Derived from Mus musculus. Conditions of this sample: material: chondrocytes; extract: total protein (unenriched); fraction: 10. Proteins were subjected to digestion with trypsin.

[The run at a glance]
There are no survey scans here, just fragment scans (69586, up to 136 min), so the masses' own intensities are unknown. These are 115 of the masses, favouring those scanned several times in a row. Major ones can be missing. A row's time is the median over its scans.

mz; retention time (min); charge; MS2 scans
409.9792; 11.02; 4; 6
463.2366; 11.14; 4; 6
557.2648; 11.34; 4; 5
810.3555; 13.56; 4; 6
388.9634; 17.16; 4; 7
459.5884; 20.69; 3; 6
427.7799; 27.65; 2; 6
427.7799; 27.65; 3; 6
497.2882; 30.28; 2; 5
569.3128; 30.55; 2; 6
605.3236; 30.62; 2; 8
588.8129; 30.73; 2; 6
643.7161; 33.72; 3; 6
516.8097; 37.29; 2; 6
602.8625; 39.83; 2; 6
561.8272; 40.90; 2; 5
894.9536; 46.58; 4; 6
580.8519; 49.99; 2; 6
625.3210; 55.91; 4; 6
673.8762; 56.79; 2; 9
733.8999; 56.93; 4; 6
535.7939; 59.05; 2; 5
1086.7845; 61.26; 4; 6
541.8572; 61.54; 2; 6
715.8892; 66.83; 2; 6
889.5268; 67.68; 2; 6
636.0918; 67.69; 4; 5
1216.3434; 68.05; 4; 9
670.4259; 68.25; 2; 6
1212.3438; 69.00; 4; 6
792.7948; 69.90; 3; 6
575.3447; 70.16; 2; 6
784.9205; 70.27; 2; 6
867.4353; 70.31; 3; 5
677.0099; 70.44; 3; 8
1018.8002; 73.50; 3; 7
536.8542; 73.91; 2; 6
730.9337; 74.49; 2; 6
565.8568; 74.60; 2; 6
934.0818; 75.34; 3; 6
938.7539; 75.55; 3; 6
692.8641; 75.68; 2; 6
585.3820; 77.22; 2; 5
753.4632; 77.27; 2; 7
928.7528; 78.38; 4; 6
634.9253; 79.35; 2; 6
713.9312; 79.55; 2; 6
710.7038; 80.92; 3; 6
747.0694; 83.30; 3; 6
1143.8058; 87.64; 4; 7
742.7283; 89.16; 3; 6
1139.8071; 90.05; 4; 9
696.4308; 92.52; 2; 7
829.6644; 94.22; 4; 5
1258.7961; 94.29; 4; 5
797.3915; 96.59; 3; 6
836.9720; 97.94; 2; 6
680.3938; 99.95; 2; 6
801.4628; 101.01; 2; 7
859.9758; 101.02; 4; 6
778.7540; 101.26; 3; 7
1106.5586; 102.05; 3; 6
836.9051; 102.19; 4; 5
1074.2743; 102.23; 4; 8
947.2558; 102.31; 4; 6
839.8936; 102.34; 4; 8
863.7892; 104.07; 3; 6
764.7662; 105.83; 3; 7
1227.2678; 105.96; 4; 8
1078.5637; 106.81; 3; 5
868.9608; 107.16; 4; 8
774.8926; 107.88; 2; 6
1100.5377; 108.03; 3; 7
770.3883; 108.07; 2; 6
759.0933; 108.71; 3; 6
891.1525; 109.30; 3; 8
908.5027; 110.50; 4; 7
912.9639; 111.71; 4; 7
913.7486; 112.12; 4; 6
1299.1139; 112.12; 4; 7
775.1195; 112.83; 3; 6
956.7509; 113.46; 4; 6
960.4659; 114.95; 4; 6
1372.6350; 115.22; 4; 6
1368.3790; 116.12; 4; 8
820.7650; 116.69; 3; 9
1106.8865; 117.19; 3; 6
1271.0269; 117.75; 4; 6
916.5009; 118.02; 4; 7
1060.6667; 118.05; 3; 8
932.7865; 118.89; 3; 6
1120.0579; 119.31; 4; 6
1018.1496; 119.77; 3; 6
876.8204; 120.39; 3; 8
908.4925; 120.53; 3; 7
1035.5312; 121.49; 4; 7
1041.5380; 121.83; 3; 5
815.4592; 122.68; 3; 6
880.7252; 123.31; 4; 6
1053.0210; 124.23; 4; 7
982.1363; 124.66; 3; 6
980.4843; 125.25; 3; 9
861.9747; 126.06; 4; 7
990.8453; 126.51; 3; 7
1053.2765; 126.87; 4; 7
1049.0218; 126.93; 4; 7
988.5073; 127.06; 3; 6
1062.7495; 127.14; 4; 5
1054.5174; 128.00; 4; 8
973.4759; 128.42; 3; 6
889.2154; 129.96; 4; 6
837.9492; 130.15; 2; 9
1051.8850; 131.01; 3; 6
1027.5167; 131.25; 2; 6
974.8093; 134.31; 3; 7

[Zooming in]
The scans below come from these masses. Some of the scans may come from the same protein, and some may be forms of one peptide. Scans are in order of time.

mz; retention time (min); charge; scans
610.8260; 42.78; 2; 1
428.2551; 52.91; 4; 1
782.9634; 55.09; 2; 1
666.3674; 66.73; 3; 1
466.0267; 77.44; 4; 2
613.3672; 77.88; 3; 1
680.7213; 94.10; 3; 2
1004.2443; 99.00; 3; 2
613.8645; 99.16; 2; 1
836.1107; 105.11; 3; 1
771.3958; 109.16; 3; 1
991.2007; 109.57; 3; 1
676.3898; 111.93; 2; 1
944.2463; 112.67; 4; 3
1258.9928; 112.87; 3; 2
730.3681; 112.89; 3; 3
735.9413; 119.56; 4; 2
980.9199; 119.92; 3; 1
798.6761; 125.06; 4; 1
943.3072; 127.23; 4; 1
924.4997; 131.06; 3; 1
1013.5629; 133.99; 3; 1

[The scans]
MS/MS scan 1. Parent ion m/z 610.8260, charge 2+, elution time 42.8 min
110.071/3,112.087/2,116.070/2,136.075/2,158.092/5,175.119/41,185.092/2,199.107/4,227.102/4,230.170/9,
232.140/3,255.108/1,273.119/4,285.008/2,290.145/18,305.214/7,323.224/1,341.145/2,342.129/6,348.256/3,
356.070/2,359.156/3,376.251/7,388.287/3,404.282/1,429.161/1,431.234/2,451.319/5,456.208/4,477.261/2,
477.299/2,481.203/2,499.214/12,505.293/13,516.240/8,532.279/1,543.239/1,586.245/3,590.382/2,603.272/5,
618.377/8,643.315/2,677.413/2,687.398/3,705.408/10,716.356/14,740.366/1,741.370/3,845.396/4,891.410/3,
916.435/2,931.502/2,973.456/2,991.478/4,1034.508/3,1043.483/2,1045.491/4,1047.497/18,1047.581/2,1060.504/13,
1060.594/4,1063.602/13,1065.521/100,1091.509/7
Putative peptide: (tmtpro)-AELSPEDR [99%]
Assignments: 175.119 -> y1, 290.145 -> y2, 516.240 -> y4, 603.272 -> y5, 716.356 -> y6, 845.396 -> y7, 376.251 -> b1, 505.293 -> b2, 618.377 -> b3, 705.408 -> b4, 931.502 -> b6, 158.092 -> y1-NH3, 273.119 -> y2-NH3, 499.214 -> y4-NH3, 586.245 -> y5-NH3, 687.398 -> b4-H2O, 348.256 -> a1, 477.299 -> a2, 590.382 -> a3, 677.413 -> a4, 342.129 -> PED internal, 429.161 -> SPED internal, 112.087 -> imm(R-NH3), 305.214 -> tag ion

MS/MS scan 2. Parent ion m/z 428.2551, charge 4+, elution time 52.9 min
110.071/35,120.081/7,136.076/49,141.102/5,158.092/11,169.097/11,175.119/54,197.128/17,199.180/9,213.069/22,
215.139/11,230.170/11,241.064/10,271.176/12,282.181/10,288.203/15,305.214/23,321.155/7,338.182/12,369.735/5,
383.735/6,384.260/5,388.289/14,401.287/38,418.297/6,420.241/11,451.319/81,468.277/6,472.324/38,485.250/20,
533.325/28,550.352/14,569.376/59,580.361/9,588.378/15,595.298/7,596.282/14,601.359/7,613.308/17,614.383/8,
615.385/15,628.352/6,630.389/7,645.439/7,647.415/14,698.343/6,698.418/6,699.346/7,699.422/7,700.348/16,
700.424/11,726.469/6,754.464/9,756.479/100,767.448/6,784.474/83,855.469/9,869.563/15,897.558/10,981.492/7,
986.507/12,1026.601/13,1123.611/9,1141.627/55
Putative peptide: (tmtpro)-RVSHIEDPALIR [99%]
Assignments: 175.119 -> y1, 288.203 -> y2, 401.287 -> y3, 472.324 -> y4, 569.376 -> y5, 647.415 -> b3, 784.474 -> b4, 897.558 -> b5, 1026.601 -> b6, 1141.627 -> b7, 158.092 -> y1-NH3, 271.176 -> y2-NH3, 384.260 -> y3-NH3, 630.389 -> b3-NH3, 767.448 -> b4-NH3, 383.735 -> b4-H2O++, 1123.611 -> b7-H2O, 756.479 -> a4, 869.563 -> a5, 282.181 -> PAL internal, 338.182 -> SHI internal, 110.071 -> imm(H), 305.214 -> tag ion

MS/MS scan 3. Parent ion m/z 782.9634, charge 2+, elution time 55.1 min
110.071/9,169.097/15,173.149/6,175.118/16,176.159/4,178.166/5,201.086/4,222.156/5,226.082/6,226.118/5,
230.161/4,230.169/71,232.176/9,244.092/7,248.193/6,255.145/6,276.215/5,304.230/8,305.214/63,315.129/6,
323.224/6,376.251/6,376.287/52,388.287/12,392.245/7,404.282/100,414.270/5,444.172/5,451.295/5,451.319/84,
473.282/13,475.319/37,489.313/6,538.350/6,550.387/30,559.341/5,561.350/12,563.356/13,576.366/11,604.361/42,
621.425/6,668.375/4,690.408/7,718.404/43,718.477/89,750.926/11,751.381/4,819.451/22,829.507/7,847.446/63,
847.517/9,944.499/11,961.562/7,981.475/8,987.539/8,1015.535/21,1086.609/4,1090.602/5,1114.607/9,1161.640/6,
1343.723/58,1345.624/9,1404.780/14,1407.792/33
Putative peptide: (tmtpro)-VAENEPAVK(tmtpro) [99%]
Assignments: 451.319 -> y1, 550.387 -> y2, 621.425 -> y3, 718.477 -> y4, 847.517 -> y5, 961.562 -> y6, 1090.602 -> y7, 1161.640 -> y8, 404.282 -> b1, 475.319 -> b2, 604.361 -> b3, 718.404 -> b4, 847.446 -> b5, 944.499 -> b6, 1015.535 -> b7, 1114.607 -> b8, 829.507 -> y5-H2O, 376.287 -> a1, 576.366 -> a3, 690.408 -> a4, 819.451 -> a5, 987.539 -> a7, 1086.609 -> a8, 169.097 -> PA internal, 201.086 -> AE internal, 226.082 -> EN-H2O internal, 244.092 -> EN internal, 315.129 -> AEN internal, 444.172 -> AENE internal, 305.214 -> tag ion

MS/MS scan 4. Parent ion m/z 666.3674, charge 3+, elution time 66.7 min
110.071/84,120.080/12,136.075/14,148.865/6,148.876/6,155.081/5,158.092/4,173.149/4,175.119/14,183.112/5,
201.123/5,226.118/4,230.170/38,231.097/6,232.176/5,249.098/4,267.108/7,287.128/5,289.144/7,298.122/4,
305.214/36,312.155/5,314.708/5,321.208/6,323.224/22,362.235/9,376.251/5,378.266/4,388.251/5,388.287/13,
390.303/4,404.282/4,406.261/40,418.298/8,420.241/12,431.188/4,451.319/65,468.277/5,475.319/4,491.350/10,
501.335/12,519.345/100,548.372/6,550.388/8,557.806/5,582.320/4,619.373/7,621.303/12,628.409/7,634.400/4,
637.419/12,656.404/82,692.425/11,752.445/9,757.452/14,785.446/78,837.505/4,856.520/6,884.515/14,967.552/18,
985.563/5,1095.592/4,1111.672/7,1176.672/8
Putative peptide: (tmtpro)-TIHEVTEMDSVK(tmtpro) [99%]
Assignments: 451.319 -> y1, 550.388 -> y2, 637.419 -> y3, 752.445 -> y4, 406.261 -> b1, 519.345 -> b2, 656.404 -> b3, 785.446 -> b4, 884.515 -> b5, 985.563 -> b6, 557.806 -> b7++, 501.335 -> b2-H2O, 967.552 -> b6-H2O, 378.266 -> a1, 491.350 -> a2, 628.409 -> a3, 757.452 -> a4, 856.520 -> a5, 183.112 -> VT-H2O internal, 201.123 -> VT internal, 231.097 -> TE internal, 249.098 -> HE-H2O internal, 267.108 -> HE internal, 110.071 -> imm(H), 305.214 -> tag ion

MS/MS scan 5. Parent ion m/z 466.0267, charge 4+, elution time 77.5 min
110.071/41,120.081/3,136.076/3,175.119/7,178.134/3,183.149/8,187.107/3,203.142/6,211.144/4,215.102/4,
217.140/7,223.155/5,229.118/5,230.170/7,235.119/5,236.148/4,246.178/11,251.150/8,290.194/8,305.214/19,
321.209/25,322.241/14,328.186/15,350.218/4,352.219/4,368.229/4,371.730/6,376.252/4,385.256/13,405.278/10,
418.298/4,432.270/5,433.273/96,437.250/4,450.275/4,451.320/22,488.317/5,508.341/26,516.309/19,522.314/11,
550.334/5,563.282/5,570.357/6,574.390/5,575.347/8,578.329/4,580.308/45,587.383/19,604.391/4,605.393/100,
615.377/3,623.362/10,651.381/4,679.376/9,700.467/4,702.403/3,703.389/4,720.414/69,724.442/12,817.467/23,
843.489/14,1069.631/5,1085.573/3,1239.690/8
Putative peptide: (tmtpro)-QM(ox)VIDVLHPGK(tmtpro) [99%]
Assignments: 451.320 -> y1, 508.341 -> y2, 605.393 -> y3, 371.730 -> y4++, 1069.631 -> y7, 433.273 -> b1, 580.308 -> b2, 679.376 -> b3, 587.383 -> y3-H2O, 724.442 -> y4-H2O, 516.309 -> b2-CH4SO, 563.282 -> b2-NH3, 615.377 -> b3-CH4SO, 843.489 -> b5-CH4SO, 405.278 -> a1, 651.381 -> a3, 187.107 -> DV-CO internal, 215.102 -> DV internal, 223.155 -> LH-CO internal, 229.118 -> ID internal, 235.119 -> HP internal, 251.150 -> LH internal, 328.186 -> VID internal, 350.218 -> VLH internal, 110.071 -> imm(H), 305.214 -> tag ion

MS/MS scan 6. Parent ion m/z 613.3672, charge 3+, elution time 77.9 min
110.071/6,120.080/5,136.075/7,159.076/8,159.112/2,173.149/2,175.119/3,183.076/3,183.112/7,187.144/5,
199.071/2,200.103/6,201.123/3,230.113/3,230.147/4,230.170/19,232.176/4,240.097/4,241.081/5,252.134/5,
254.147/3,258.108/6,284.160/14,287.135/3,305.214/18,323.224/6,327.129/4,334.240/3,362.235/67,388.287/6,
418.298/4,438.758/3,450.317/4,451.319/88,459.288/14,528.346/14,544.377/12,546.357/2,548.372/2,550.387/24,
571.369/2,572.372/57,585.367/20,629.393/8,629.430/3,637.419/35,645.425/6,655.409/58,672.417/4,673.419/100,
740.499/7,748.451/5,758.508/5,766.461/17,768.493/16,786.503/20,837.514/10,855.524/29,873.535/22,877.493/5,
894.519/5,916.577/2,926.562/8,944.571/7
Putative peptide: (tmtpro)-GPLTISAQESVK(tmtpro) [99%]
Assignments: 451.319 -> y1, 550.387 -> y2, 637.419 -> y3, 766.461 -> y4, 894.519 -> y5, 362.235 -> b1, 459.288 -> b2, 572.372 -> b3, 673.419 -> b4, 786.503 -> b5, 873.535 -> b6, 944.571 -> b7, 748.451 -> y4-H2O, 877.493 -> y5-NH3, 438.758 -> y5-H2O++, 655.409 -> b4-H2O, 768.493 -> b5-H2O, 855.524 -> b6-H2O, 926.562 -> b7-H2O, 334.240 -> a1, 544.377 -> a3, 645.425 -> a4, 758.508 -> a5, 916.577 -> a7, 159.076 -> SA internal, 183.112 -> IS-H2O internal, 200.103 -> AQ internal, 201.123 -> IS internal, 230.113 -> QE-CO internal, 240.097 -> QE-H2O internal, 258.108 -> QE internal, 287.135 -> SAQ internal, 305.214 -> tag ion

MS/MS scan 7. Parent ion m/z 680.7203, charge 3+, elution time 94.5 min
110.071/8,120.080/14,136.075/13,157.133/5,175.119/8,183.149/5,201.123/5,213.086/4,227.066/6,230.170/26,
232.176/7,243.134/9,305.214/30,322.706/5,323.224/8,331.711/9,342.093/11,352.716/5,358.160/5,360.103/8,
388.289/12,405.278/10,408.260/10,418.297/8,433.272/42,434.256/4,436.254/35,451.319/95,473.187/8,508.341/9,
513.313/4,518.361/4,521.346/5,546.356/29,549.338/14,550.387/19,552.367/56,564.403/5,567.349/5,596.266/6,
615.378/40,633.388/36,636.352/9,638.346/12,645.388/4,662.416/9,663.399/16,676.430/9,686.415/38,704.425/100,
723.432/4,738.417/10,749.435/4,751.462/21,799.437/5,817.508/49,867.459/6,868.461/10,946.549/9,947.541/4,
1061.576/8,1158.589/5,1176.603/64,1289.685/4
Putative peptide: (tmtpro)-QISALEDDLAQTK(tmtpro) [99%]
Assignments: 451.319 -> y1, 552.367 -> y2, 751.462 -> y4, 433.272 -> b1, 546.356 -> b2, 633.388 -> b3, 704.425 -> b4, 817.508 -> b5, 946.549 -> b6, 1061.576 -> b7, 1176.603 -> b8, 1289.685 -> b9, 662.416 -> y3-H2O, 663.399 -> y3-NH3, 331.711 -> y3-H2O++, 615.378 -> b3-H2O, 686.415 -> b4-H2O, 1158.589 -> b8-H2O, 405.278 -> a1, 518.361 -> a2, 676.430 -> a4, 201.123 -> IS internal, 243.134 -> LE internal, 342.093 -> EDD-H2O internal, 358.160 -> LED internal, 360.103 -> EDD internal, 473.187 -> LEDD internal, 305.214 -> tag ion

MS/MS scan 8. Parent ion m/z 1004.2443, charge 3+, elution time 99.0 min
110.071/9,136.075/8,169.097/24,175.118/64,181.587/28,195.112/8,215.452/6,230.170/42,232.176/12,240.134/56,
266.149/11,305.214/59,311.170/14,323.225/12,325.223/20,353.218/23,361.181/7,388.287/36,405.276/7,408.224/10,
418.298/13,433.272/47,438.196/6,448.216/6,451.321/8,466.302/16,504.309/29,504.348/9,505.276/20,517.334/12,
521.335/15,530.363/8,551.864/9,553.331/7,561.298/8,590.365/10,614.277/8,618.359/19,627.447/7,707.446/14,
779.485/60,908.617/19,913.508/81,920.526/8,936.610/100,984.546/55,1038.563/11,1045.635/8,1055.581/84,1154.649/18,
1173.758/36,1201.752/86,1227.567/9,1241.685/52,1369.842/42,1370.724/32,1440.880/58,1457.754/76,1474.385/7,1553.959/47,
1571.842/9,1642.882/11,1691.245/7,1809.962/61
Putative peptide: (tmtpro)-QAK(tmtpro)PPAPAAISESVAAPAALLSADR [99%]
Assignments: 175.118 -> y1, 361.181 -> y3, 448.216 -> y4, 561.298 -> y5, 913.508 -> y9, 984.546 -> y10, 1055.581 -> y11, 1154.649 -> y12, 1241.685 -> y13, 1370.724 -> y14, 1457.754 -> y15, 1809.962 -> y19, 433.272 -> b1, 504.309 -> b2, 936.610 -> b3, 517.334 -> b4++, 1201.752 -> b6, 1369.842 -> b8, 1440.880 -> b9, 1553.959 -> b10, 1038.563 -> y11-NH3, 920.526 -> b13-NH3++, 405.276 -> a1, 908.617 -> a3, 1173.758 -> a6, 169.097 -> PA internal, 195.112 -> PP internal, 240.134 -> APA internal, 266.149 -> PPA internal, 311.170 -> APAA internal, 353.218 -> PAAI internal, 408.224 -> PAPAA internal, 466.302 -> PAALL internal, 504.348 -> AK(tmtpro) internal, 505.276 -> PPAPAA internal, 530.363 -> K(tmtpro)P internal, 553.331 -> PAALLS internal, 305.214 -> tag ion

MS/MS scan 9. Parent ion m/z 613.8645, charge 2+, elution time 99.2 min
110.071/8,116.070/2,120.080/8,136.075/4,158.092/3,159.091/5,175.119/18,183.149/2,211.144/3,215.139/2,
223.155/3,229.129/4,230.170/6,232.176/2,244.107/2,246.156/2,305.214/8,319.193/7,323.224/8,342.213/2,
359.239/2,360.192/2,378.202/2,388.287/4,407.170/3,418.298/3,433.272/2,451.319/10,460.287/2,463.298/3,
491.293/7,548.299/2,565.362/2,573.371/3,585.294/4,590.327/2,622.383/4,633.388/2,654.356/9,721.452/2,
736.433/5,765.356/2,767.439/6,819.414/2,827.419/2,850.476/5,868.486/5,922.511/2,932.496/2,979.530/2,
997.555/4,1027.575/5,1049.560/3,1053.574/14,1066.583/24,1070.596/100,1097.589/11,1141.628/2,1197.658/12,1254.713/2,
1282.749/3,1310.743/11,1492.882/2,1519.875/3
Putative peptide: (tmtpro)-WYLTLAR [99%]
Assignments: 175.119 -> y1, 246.156 -> y2, 359.239 -> y3, 460.287 -> y4, 573.371 -> y5, 736.433 -> y6, 491.293 -> b1, 654.356 -> b2, 767.439 -> b3, 868.486 -> b4, 158.092 -> y1-NH3, 229.129 -> y2-NH3, 342.213 -> y3-NH3, 850.476 -> b4-H2O, 463.298 -> a1, 360.192 -> YLT-H2O internal, 378.202 -> YLT internal, 136.075 -> imm(Y), 159.091 -> imm(W), 305.214 -> tag ion

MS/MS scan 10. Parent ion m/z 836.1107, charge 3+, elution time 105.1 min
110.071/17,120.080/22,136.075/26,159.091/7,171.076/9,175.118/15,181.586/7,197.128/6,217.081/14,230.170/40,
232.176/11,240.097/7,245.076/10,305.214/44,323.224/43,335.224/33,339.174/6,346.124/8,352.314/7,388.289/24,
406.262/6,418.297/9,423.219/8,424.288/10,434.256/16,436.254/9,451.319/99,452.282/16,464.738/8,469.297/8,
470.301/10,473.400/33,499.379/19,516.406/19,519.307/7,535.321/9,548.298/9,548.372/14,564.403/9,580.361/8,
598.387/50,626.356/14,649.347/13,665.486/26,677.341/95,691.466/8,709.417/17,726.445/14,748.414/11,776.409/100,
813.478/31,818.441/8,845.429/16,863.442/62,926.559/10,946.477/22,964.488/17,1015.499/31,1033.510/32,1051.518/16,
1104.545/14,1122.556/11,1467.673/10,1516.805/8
Putative peptide: (tmtpro)-ENEVSTSATDELLSQFK(tmtpro) [99%]
Assignments: 451.319 -> y1, 598.387 -> y2, 726.445 -> y3, 813.478 -> y4, 926.559 -> y5, 434.256 -> b1, 548.298 -> b2, 677.341 -> b3, 776.409 -> b4, 863.442 -> b5, 964.488 -> b6, 1051.518 -> b7, 1122.556 -> b8, 1467.673 -> b11, 709.417 -> y3-NH3, 845.429 -> b5-H2O, 946.477 -> b6-H2O, 1033.510 -> b7-H2O, 1104.545 -> b8-H2O, 406.262 -> a1, 649.347 -> a3, 748.414 -> a4, 217.081 -> TD internal, 245.076 -> DE internal, 346.124 -> TDE internal, 120.080 -> imm(F), 305.214 -> tag ion

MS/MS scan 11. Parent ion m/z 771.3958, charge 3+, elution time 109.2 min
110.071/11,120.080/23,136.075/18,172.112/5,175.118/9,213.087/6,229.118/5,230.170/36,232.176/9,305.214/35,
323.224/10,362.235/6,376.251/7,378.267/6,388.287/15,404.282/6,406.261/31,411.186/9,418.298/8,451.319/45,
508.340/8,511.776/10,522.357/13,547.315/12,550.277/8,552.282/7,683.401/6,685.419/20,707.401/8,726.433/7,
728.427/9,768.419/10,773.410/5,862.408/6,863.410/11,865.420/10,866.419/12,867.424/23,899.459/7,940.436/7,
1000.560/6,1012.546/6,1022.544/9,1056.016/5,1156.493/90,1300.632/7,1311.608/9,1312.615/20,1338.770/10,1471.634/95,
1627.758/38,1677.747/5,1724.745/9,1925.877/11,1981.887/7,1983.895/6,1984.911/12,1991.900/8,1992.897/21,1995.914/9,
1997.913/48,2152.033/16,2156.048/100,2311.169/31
Putative peptide: (tmtpro)-TTGFGMIYDSLDYAK(tmtpro), carrying a sodium ion in place of a proton (+21.982 Da) at an undetermined site [90%]
Assignments: 451.319 -> y1, 522.357 -> y2, 685.419 -> y3, 1022.544 -> y6, 511.776 -> y6++, 1300.632 -> y8, 406.261 -> b1, 768.419 -> b5, 899.459 -> b6, 1012.546 -> b7, 1627.758 -> b12, 866.419 -> y12-NH3++, 378.267 -> a1, 120.080 -> imm(F), 136.075 -> imm(Y), 305.214 -> tag ion

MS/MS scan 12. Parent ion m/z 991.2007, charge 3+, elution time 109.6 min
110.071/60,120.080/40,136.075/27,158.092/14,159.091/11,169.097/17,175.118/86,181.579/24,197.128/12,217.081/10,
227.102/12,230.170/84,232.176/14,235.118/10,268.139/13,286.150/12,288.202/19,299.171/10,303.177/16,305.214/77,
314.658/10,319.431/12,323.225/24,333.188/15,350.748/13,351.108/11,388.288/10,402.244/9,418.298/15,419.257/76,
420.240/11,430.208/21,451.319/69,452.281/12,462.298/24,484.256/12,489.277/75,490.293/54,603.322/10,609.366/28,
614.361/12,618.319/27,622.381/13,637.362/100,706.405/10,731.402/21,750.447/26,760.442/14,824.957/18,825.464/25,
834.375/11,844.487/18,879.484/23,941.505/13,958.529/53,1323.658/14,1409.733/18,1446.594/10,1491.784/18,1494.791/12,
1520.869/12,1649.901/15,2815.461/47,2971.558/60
Putative peptide: (tmtpro)-NAFLESELDEK(tmtpro)ENLLESVQR [99%]
Assignments: 175.118 -> y1, 303.177 -> y2, 402.244 -> y3, 489.277 -> y4, 618.319 -> y5, 731.402 -> y6, 844.487 -> y7, 958.529 -> y8, 760.442 -> y10++, 824.957 -> y11++, 419.257 -> b1, 490.293 -> b2, 637.362 -> b3, 750.447 -> b4, 879.484 -> b5, 158.092 -> y1-NH3, 286.150 -> y2-NH3, 941.505 -> y8-NH3, 462.298 -> a2, 609.366 -> a3, 217.081 -> ES internal, 120.080 -> imm(F), 305.214 -> tag ion, 825.464 -> y11++ iso1

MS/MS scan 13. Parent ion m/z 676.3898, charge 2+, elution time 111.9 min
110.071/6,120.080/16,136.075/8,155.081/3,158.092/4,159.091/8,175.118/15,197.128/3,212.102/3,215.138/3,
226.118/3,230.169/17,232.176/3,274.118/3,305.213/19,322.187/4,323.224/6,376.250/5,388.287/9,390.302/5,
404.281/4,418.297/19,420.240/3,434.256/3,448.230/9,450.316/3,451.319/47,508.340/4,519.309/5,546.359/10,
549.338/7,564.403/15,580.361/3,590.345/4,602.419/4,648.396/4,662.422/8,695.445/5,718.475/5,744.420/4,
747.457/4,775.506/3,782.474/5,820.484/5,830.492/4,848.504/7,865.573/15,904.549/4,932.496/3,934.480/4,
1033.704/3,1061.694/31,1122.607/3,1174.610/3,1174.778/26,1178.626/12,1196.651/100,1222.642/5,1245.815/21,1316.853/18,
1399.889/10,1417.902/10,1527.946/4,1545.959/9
Putative peptide: (tmtpro)-LMLLESWR [90%]
Assignments: 175.118 -> y1, 448.230 -> y3, 934.480 -> y7, 418.297 -> b1, 549.338 -> b2, 662.422 -> b3, 775.506 -> b4, 904.549 -> b5, 158.092 -> y1-NH3, 390.302 -> a1, 159.091 -> imm(W), 305.213 -> tag ion

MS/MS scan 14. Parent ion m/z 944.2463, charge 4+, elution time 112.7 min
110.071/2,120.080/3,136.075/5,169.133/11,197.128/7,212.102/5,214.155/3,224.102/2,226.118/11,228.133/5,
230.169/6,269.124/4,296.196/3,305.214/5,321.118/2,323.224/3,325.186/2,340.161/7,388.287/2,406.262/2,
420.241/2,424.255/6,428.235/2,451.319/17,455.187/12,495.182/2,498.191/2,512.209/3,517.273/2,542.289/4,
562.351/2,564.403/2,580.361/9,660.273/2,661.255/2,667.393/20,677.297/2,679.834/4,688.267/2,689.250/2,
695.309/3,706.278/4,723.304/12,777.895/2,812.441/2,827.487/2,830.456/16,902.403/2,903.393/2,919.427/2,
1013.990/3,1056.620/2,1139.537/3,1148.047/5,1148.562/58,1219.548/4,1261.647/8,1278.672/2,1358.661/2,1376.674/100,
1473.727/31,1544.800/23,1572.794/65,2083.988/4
Putative peptide: (tmtpro)-DRAEWADIDPVPQNDGPNPVVQIIYSEK(tmtpro) [99%]
Assignments: 451.319 -> y1, 580.361 -> y2, 667.393 -> y3, 830.456 -> y4, 1056.620 -> y6, 420.241 -> b1, 517.273 -> b6++, 1148.562 -> b7, 1261.647 -> b8, 1376.674 -> b9, 1473.727 -> b10, 1572.794 -> b11, 1013.990 -> b15++, 2083.988 -> b16, 1148.047 -> b18++, 562.351 -> y2-H2O, 812.441 -> y4-H2O, 1358.661 -> b9-H2O, 679.834 -> b9-H2O++, 777.895 -> b11-H2O++, 1139.537 -> b18-NH3++, 1544.800 -> a11, 169.133 -> PV-CO internal, 197.128 -> PV internal, 212.102 -> PN internal, 226.118 -> PQ internal, 228.133 -> VQ internal, 269.124 -> GPN internal, 296.196 -> PVV internal, 325.186 -> VPQ internal, 340.161 -> PQN internal, 424.255 -> PVVQ internal, 455.187 -> PQND internal, 512.209 -> PQNDG internal, 136.075 -> imm(Y), 305.214 -> tag ion

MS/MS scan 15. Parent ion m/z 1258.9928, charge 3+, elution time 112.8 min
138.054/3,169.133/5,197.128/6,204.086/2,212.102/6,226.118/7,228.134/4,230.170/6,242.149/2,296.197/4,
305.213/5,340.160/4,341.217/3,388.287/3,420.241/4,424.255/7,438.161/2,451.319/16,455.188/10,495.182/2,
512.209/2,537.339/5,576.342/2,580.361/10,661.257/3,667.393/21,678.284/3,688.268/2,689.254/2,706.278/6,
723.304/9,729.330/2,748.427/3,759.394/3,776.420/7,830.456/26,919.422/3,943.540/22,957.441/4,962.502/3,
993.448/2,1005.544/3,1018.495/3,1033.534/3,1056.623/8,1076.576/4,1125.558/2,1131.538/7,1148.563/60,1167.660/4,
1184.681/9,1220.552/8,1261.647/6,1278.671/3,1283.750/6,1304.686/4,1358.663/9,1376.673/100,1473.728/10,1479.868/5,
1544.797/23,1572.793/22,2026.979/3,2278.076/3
Putative peptide: (tmtpro)-DRAEWADIDPVPQNDGPNPVVQIIYSEK(tmtpro) selected as M+1 [98%]
Assignments: 451.319 -> y1, 580.361 -> y2, 667.393 -> y3, 830.456 -> y4, 943.540 -> y5, 1056.623 -> y6, 1184.681 -> y7, 1283.750 -> y8, 1479.868 -> y10, 420.241 -> b1, 576.342 -> b2, 776.420 -> b4, 962.502 -> b5, 1033.534 -> b6, 1148.563 -> b7, 1261.647 -> b8, 1376.673 -> b9, 1473.728 -> b10, 1572.793 -> b11, 2026.979 -> b15, 1167.660 -> y7-NH3, 1304.686 -> y21-H2O++, 759.394 -> b4-NH3, 1131.538 -> b7-NH3, 1358.663 -> b9-H2O, 2278.076 -> b18-NH3, 748.427 -> a4, 1005.544 -> a6, 1544.797 -> a11, 169.133 -> PV-CO internal, 197.128 -> PV internal, 212.102 -> PN internal, 226.118 -> PQ internal, 228.134 -> VQ internal, 242.149 -> QI internal, 296.197 -> PVV internal, 340.160 -> PQN internal, 341.217 -> VQI internal, 424.255 -> PVVQ internal, 455.188 -> PQND internal, 512.209 -> PQNDG internal, 537.339 -> PVVQI internal, 305.213 -> tag ion

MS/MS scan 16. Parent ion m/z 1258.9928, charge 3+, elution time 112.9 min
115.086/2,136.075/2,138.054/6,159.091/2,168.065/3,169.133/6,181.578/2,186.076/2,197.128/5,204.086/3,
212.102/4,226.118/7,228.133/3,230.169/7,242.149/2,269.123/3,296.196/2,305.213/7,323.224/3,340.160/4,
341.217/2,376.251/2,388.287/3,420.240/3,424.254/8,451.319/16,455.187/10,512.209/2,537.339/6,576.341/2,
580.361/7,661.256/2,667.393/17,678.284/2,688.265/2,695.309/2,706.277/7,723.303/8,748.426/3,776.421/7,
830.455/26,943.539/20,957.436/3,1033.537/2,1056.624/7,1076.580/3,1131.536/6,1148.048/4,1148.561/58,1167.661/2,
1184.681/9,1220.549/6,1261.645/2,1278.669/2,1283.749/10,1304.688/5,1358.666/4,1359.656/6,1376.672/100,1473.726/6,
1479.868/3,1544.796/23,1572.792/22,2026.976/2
Putative peptide: (tmtpro)-DRAEWADIDPVPQNDGPNPVVQIIYSEK(tmtpro) selected as M+1 [99%]
Assignments: 451.319 -> y1, 580.361 -> y2, 667.393 -> y3, 830.455 -> y4, 943.539 -> y5, 1056.624 -> y6, 1184.681 -> y7, 1283.749 -> y8, 1479.868 -> y10, 420.240 -> b1, 576.341 -> b2, 776.421 -> b4, 1033.537 -> b6, 1148.561 -> b7, 1261.645 -> b8, 1376.672 -> b9, 1473.726 -> b10, 1572.792 -> b11, 2026.976 -> b15, 1148.048 -> b18++, 1167.661 -> y7-NH3, 1304.688 -> y21-H2O++, 1131.536 -> b7-NH3, 1358.666 -> b9-H2O, 748.426 -> a4, 1544.796 -> a11, 169.133 -> PV-CO internal, 197.128 -> PV internal, 212.102 -> PN internal, 226.118 -> PQ internal, 228.133 -> VQ internal, 242.149 -> QI internal, 269.123 -> GPN internal, 296.196 -> PVV internal, 340.160 -> PQN internal, 341.217 -> VQI internal, 424.254 -> PVVQ internal, 455.187 -> PQND internal, 512.209 -> PQNDG internal, 537.339 -> PVVQI internal, 136.075 -> imm(Y), 159.091 -> imm(W), 305.213 -> tag ion

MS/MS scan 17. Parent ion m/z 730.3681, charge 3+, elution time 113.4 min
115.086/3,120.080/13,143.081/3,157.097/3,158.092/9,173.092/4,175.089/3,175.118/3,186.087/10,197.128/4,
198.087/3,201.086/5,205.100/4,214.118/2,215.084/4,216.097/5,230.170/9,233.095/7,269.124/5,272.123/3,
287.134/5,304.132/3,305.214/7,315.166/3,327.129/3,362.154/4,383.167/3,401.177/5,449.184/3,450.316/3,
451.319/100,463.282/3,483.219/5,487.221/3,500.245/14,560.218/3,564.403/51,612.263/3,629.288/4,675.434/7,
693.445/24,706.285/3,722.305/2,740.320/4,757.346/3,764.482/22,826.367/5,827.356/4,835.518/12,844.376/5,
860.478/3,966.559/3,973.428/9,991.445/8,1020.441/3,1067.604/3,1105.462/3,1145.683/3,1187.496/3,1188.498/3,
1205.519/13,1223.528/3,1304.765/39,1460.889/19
Putative peptide: NATNVEQSFMTMAAEIK(tmtpro) [99%]
Assignments: 451.319 -> y1, 564.403 -> y2, 693.445 -> y3, 764.482 -> y4, 835.518 -> y5, 966.559 -> y6, 1067.604 -> y7, 186.087 -> b2, 287.134 -> b3, 401.177 -> b4, 500.245 -> b5, 629.288 -> b6, 757.346 -> b7, 844.376 -> b8, 991.445 -> b9, 1223.528 -> b11, 675.434 -> y3-H2O, 269.124 -> b3-H2O, 383.167 -> b4-H2O, 483.219 -> b5-NH3, 612.263 -> b6-NH3, 740.320 -> b7-NH3, 826.367 -> b8-H2O, 827.356 -> b8-NH3, 973.428 -> b9-H2O, 1105.462 -> b10-NH3, 1205.519 -> b11-H2O, 158.092 -> a2, 115.086 -> AA-CO internal, 143.081 -> AA internal, 173.092 -> AT internal, 198.087 -> TN-H2O internal, 201.086 -> AE internal, 205.100 -> MT-CO internal, 214.118 -> NV internal, 215.084 -> MT-H2O internal, 216.097 -> TN internal, 233.095 -> MT internal, 272.123 -> AAE internal, 304.132 -> TMA internal, 315.166 -> TNV internal, 120.080 -> imm(F), 305.214 -> tag ion

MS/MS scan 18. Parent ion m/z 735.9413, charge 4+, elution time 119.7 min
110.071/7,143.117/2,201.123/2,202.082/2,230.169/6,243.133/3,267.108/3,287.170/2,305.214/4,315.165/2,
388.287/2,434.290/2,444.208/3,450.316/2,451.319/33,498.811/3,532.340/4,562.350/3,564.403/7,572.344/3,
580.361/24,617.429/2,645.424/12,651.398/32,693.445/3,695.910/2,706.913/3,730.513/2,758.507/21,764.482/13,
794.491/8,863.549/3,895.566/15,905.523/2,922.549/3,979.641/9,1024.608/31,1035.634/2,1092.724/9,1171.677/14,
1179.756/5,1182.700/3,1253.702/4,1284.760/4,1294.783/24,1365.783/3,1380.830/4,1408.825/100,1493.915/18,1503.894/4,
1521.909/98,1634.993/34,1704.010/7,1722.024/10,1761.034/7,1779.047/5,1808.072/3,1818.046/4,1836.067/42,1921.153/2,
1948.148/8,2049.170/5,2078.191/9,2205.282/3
Putative peptide: (tmtpro)-K(tmtpro)LELSDNIISGGLEVLAEK(tmtpro) [99%]
Assignments: 451.319 -> y1, 580.361 -> y2, 651.398 -> y3, 764.482 -> y4, 863.549 -> y5, 979.641 -> b3, 1092.724 -> b4, 1179.756 -> b5, 1294.783 -> b6, 1408.825 -> b7, 1521.909 -> b8, 1634.993 -> b9, 1722.024 -> b10, 1779.047 -> b11, 1836.067 -> b12, 2078.191 -> b14, 434.290 -> y1-NH3, 562.350 -> y2-H2O, 695.910 -> b7-H2O++, 1503.894 -> b8-H2O, 1704.010 -> b10-H2O, 1761.034 -> b11-H2O, 1818.046 -> b12-H2O, 1380.830 -> a7, 1493.915 -> a8, 1808.072 -> a12, 201.123 -> LS internal, 202.082 -> SGG internal, 243.133 -> LE internal, 315.165 -> ISGG internal, 305.214 -> tag ion

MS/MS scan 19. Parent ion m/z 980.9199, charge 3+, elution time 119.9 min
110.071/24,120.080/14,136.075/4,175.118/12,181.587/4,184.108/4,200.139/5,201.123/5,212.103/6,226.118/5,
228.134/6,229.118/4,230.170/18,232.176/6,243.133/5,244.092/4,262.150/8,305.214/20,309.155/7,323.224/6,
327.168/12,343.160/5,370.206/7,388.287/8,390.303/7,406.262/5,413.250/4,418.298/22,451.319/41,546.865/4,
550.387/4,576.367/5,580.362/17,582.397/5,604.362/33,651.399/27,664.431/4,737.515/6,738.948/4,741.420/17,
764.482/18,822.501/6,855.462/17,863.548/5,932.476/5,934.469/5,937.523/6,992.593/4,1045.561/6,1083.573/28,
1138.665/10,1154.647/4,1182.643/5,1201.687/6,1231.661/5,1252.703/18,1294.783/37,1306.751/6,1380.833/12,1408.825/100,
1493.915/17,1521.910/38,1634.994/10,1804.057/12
Same neutral mass as scan 18, at another charge and at about the same time. Shared peaks include scan 18's b7, b8, b9, y1, y2, y3, y4 and y5.
Putative peptide: (tmtpro)-K(tmtpro)LELSDNIISGGLEVLAEK(tmtpro) [99%]
Assignments: 451.319 -> y1, 580.362 -> y2, 651.399 -> y3, 764.482 -> y4, 863.548 -> y5, 992.593 -> y6, 1306.751 -> y10, 737.515 -> b1, 546.865 -> b4++, 1294.783 -> b6, 1408.825 -> b7, 1521.910 -> b8, 1634.994 -> b9, 1380.833 -> a7, 1493.915 -> a8, 228.134 -> GGL internal, 343.160 -> DNI internal, 305.214 -> tag ion

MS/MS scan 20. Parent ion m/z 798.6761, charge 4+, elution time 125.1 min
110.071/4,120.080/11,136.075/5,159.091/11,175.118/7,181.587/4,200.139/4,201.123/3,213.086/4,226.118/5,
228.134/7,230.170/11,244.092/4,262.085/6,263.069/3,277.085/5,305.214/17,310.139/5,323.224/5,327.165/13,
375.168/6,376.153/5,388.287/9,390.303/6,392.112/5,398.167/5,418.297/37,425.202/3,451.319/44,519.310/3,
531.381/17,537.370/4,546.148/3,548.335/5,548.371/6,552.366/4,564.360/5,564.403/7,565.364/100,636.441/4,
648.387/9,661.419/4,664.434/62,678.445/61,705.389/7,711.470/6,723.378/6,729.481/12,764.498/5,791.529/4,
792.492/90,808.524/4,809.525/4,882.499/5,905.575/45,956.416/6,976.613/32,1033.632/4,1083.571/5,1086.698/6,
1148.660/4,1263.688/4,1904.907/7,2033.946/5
Putative peptide: (tmtpro)-LFVQLAGDDM(ox)EVSATELM(ox)NILNK(tmtpro) [99%]
Assignments: 451.319 -> y1, 678.445 -> y3, 791.529 -> y4, 418.297 -> b1, 565.364 -> b2, 664.434 -> b3, 792.492 -> b4, 905.575 -> b5, 976.613 -> b6, 1033.632 -> b7, 1148.660 -> b8, 1263.688 -> b9, 548.335 -> y2-NH3, 661.419 -> y3-NH3, 390.303 -> a1, 537.370 -> a2, 636.441 -> a3, 764.498 -> a4, 200.139 -> VQ-CO internal, 228.134 -> VQ internal, 244.092 -> AGD internal, 262.085 -> M(ox)N internal, 263.069 -> DM(ox) internal, 277.085 -> M(ox)E internal, 375.168 -> LM(ox)N internal, 376.153 -> M(ox)EV internal, 392.112 -> DM(ox)E internal, 120.080 -> imm(F), 305.214 -> tag ion

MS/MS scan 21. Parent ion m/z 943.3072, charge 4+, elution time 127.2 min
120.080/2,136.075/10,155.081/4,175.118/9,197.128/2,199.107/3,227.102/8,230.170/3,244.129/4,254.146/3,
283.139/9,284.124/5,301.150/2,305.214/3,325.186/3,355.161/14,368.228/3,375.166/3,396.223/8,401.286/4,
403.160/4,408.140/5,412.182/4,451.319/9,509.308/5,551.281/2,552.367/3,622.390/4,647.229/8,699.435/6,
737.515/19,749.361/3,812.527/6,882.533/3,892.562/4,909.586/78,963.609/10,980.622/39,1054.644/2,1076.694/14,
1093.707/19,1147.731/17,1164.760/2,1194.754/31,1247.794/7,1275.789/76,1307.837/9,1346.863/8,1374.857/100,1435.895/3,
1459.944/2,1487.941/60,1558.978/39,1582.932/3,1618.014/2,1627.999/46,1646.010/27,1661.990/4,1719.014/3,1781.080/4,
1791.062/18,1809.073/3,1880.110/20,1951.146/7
Putative peptide: (tmtpro)-K(tmtpro)PEIAQVIASYAATGPEQLTLAPGQLILIR [99%]
Assignments: 175.118 -> y1, 401.286 -> y3, 812.527 -> y7, 909.586 -> y8, 980.622 -> y9, 1093.707 -> y10, 1194.754 -> y11, 1307.837 -> y12, 1435.895 -> y13, 1661.990 -> y15, 1719.014 -> y16, 737.515 -> b1, 963.609 -> b3, 1076.694 -> b4, 1147.731 -> b5, 1275.789 -> b6, 1374.857 -> b7, 1487.941 -> b8, 1558.978 -> b9, 1646.010 -> b10, 1809.073 -> b11, 1880.110 -> b12, 1951.146 -> b13, 892.562 -> y8-NH3, 1627.999 -> b10-H2O, 1791.062 -> b11-H2O, 1247.794 -> a6, 1346.863 -> a7, 1459.944 -> a8, 1618.014 -> a10, 1781.080 -> a11, 155.081 -> GP internal, 199.107 -> PE-CO internal, 227.102 -> PE internal, 244.129 -> AAT internal, 283.139 -> PGQ internal, 284.124 -> GPE internal, 301.150 -> AATG internal, 355.161 -> PEQ internal, 396.223 -> PGQL internal, 412.182 -> GPEQ internal, 509.308 -> PGQLI internal, 622.390 -> PGQLIL internal, 136.075 -> imm(Y), 305.214 -> tag ion

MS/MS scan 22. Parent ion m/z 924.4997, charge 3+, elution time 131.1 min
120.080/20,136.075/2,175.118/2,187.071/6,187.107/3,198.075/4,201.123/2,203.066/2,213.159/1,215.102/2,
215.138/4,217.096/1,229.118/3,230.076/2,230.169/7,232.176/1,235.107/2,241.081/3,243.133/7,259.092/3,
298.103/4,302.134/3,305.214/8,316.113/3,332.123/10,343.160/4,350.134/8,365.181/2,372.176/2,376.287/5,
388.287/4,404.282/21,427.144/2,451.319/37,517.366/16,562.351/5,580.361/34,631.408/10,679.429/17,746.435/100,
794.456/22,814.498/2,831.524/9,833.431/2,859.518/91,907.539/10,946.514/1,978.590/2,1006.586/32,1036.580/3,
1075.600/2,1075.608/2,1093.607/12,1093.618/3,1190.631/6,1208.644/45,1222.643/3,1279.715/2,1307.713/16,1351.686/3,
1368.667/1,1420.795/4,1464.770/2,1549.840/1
Putative peptide: (tmtpro)-VINDIFSDVLEEGELDVEK(tmtpro) [99%]
Assignments: 451.319 -> y1, 580.361 -> y2, 679.429 -> y3, 794.456 -> y4, 907.539 -> y5, 1036.580 -> y6, 1093.607 -> y7, 1222.643 -> y8, 1351.686 -> y9, 1464.770 -> y10, 404.282 -> b1, 517.366 -> b2, 631.408 -> b3, 746.435 -> b4, 859.518 -> b5, 1006.586 -> b6, 1093.618 -> b7, 1208.644 -> b8, 1307.713 -> b9, 1420.795 -> b10, 1549.840 -> b11, 562.351 -> y2-H2O, 1075.600 -> y7-H2O, 1075.608 -> b7-H2O, 1190.631 -> b8-H2O, 376.287 -> a1, 831.524 -> a5, 978.590 -> a6, 1279.715 -> a9, 187.071 -> EG internal, 187.107 -> DV-CO internal, 201.123 -> DI-CO internal, 203.066 -> SD internal, 213.159 -> VL internal, 215.102 -> DV internal, 215.138 -> LE-CO internal, 217.096 -> FS-H2O internal, 229.118 -> DI internal, 230.076 -> ND internal, 235.107 -> FS internal, 241.081 -> EE-H2O internal, 243.133 -> LE internal, 259.092 -> EE internal, 298.103 -> EEG-H2O internal, 302.134 -> SDV internal, 316.113 -> EEG internal, 332.123 -> FSD-H2O internal, 343.160 -> IND internal, 350.134 -> FSD internal, 372.176 -> LEE internal, 120.080 -> imm(F), 305.214 -> tag ion

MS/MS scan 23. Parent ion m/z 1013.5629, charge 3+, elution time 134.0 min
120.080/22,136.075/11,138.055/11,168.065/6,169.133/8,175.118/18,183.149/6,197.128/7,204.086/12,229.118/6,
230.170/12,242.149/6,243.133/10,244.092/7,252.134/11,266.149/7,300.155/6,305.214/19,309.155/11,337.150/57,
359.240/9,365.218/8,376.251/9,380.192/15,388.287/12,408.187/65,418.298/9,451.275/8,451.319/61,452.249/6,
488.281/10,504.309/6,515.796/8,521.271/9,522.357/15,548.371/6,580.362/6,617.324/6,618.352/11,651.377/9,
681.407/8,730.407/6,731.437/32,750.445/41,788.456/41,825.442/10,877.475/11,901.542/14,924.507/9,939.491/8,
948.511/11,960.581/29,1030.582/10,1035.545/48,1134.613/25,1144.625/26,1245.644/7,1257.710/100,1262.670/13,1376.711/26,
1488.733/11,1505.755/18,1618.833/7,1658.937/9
Putative peptide: (tmtpro)-AQNIGLENLLEVITSTVEETEK(tmtpro) [99%]
Assignments: 451.319 -> y1, 580.362 -> y2, 681.407 -> y3, 939.491 -> y5, 376.251 -> b1, 504.309 -> b2, 618.352 -> b3, 731.437 -> b4, 788.456 -> b5, 901.542 -> b6, 1030.582 -> b7, 1144.625 -> b8, 1257.710 -> b9, 300.155 -> GLE internal, 305.214 -> tag ion

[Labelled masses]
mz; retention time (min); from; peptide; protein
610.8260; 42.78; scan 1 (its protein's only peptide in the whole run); (tmtpro)-AELSPEDR; Ccdc167 (rests on one peptide)
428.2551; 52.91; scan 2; (tmtpro)-RVSHIEDPALIR; Ndufb4
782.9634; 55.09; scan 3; (tmtpro)-VAENEPAVK(tmtpro); Anln
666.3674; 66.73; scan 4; (tmtpro)-TIHEVTEMDSVK(tmtpro); Eppk1
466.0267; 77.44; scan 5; (tmtpro)-QM(ox)VIDVLHPGK(tmtpro); Rps24
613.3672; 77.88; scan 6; (tmtpro)-GPLTISAQESVK(tmtpro); Itsn1
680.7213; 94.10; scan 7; (tmtpro)-QISALEDDLAQTK(tmtpro); Nde1
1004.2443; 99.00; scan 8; (tmtpro)-QAK(tmtpro)PPAPAAISESVAAPAALLSADR; Anln
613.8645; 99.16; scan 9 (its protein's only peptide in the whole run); (tmtpro)-WYLTLAR; Msmo1 (rests on one peptide)
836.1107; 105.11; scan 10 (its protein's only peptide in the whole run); (tmtpro)-ENEVSTSATDELLSQFK(tmtpro); Chd2 (rests on one peptide)
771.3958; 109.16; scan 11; (tmtpro)-TTGFGMIYDSLDYAK(tmtpro) with a sodium ion in place of a proton (+21.982 Da) (unlocalised); Rps24
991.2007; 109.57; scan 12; (tmtpro)-NAFLESELDEK(tmtpro)ENLLESVQR; Nde1
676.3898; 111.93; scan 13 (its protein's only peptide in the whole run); (tmtpro)-LMLLESWR; Crnkl1 (rests on one peptide)
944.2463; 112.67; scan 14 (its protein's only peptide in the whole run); (tmtpro)-DRAEWADIDPVPQNDGPNPVVQIIYSEK(tmtpro); Fnta (rests on one peptide)
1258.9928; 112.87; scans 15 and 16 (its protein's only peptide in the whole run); (tmtpro)-DRAEWADIDPVPQNDGPNPVVQIIYSEK(tmtpro) selected as M+1; Fnta (rests on one peptide)
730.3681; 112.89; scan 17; NATNVEQSFMTMAAEIK(tmtpro); Rab1a
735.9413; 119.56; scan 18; (tmtpro)-K(tmtpro)LELSDNIISGGLEVLAEK(tmtpro); Anp32e
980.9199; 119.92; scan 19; (tmtpro)-K(tmtpro)LELSDNIISGGLEVLAEK(tmtpro); Anp32e
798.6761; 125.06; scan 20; (tmtpro)-LFVQLAGDDM(ox)EVSATELM(ox)NILNK(tmtpro); Capns1
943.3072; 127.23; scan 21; (tmtpro)-K(tmtpro)PEIAQVIASYAATGPEQLTLAPGQLILIR; Itsn1
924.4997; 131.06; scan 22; (tmtpro)-VINDIFSDVLEEGELDVEK(tmtpro); Anln
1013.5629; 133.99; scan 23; (tmtpro)-AQNIGLENLLEVITSTVEETEK(tmtpro); Eppk1

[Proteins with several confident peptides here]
- Scans 3, 8 and 22: 3 peptides of Anillin (Anln, Q8K298). These scans cover residues 103-127, 487-495 and 559-577 of its 1121 residues.
- Scans 4 and 23: 2 peptides of Epiplakin (Eppk1, Q8R0W0). These scans cover residues 1827-1848 and 2729-2740 of its 6548 residues.
- Scans 5 and 11: 2 peptides of Small ribosomal subunit protein eS24 (Rps24, P62849). These scans cover residues 22-32 and 69-83 of its 133 residues.
- Scans 6 and 21: 2 peptides of Intersectin-1 (Itsn1, Q9Z0R4). These scans cover residues 728-739 and 1068-1097 of its 1714 residues.
- Scans 7 and 12: 2 peptides of Nuclear distribution protein nudE homolog 1 (Nde1, Q9CZA6). These scans cover residues 92-104 and 149-168 of its 344 residues.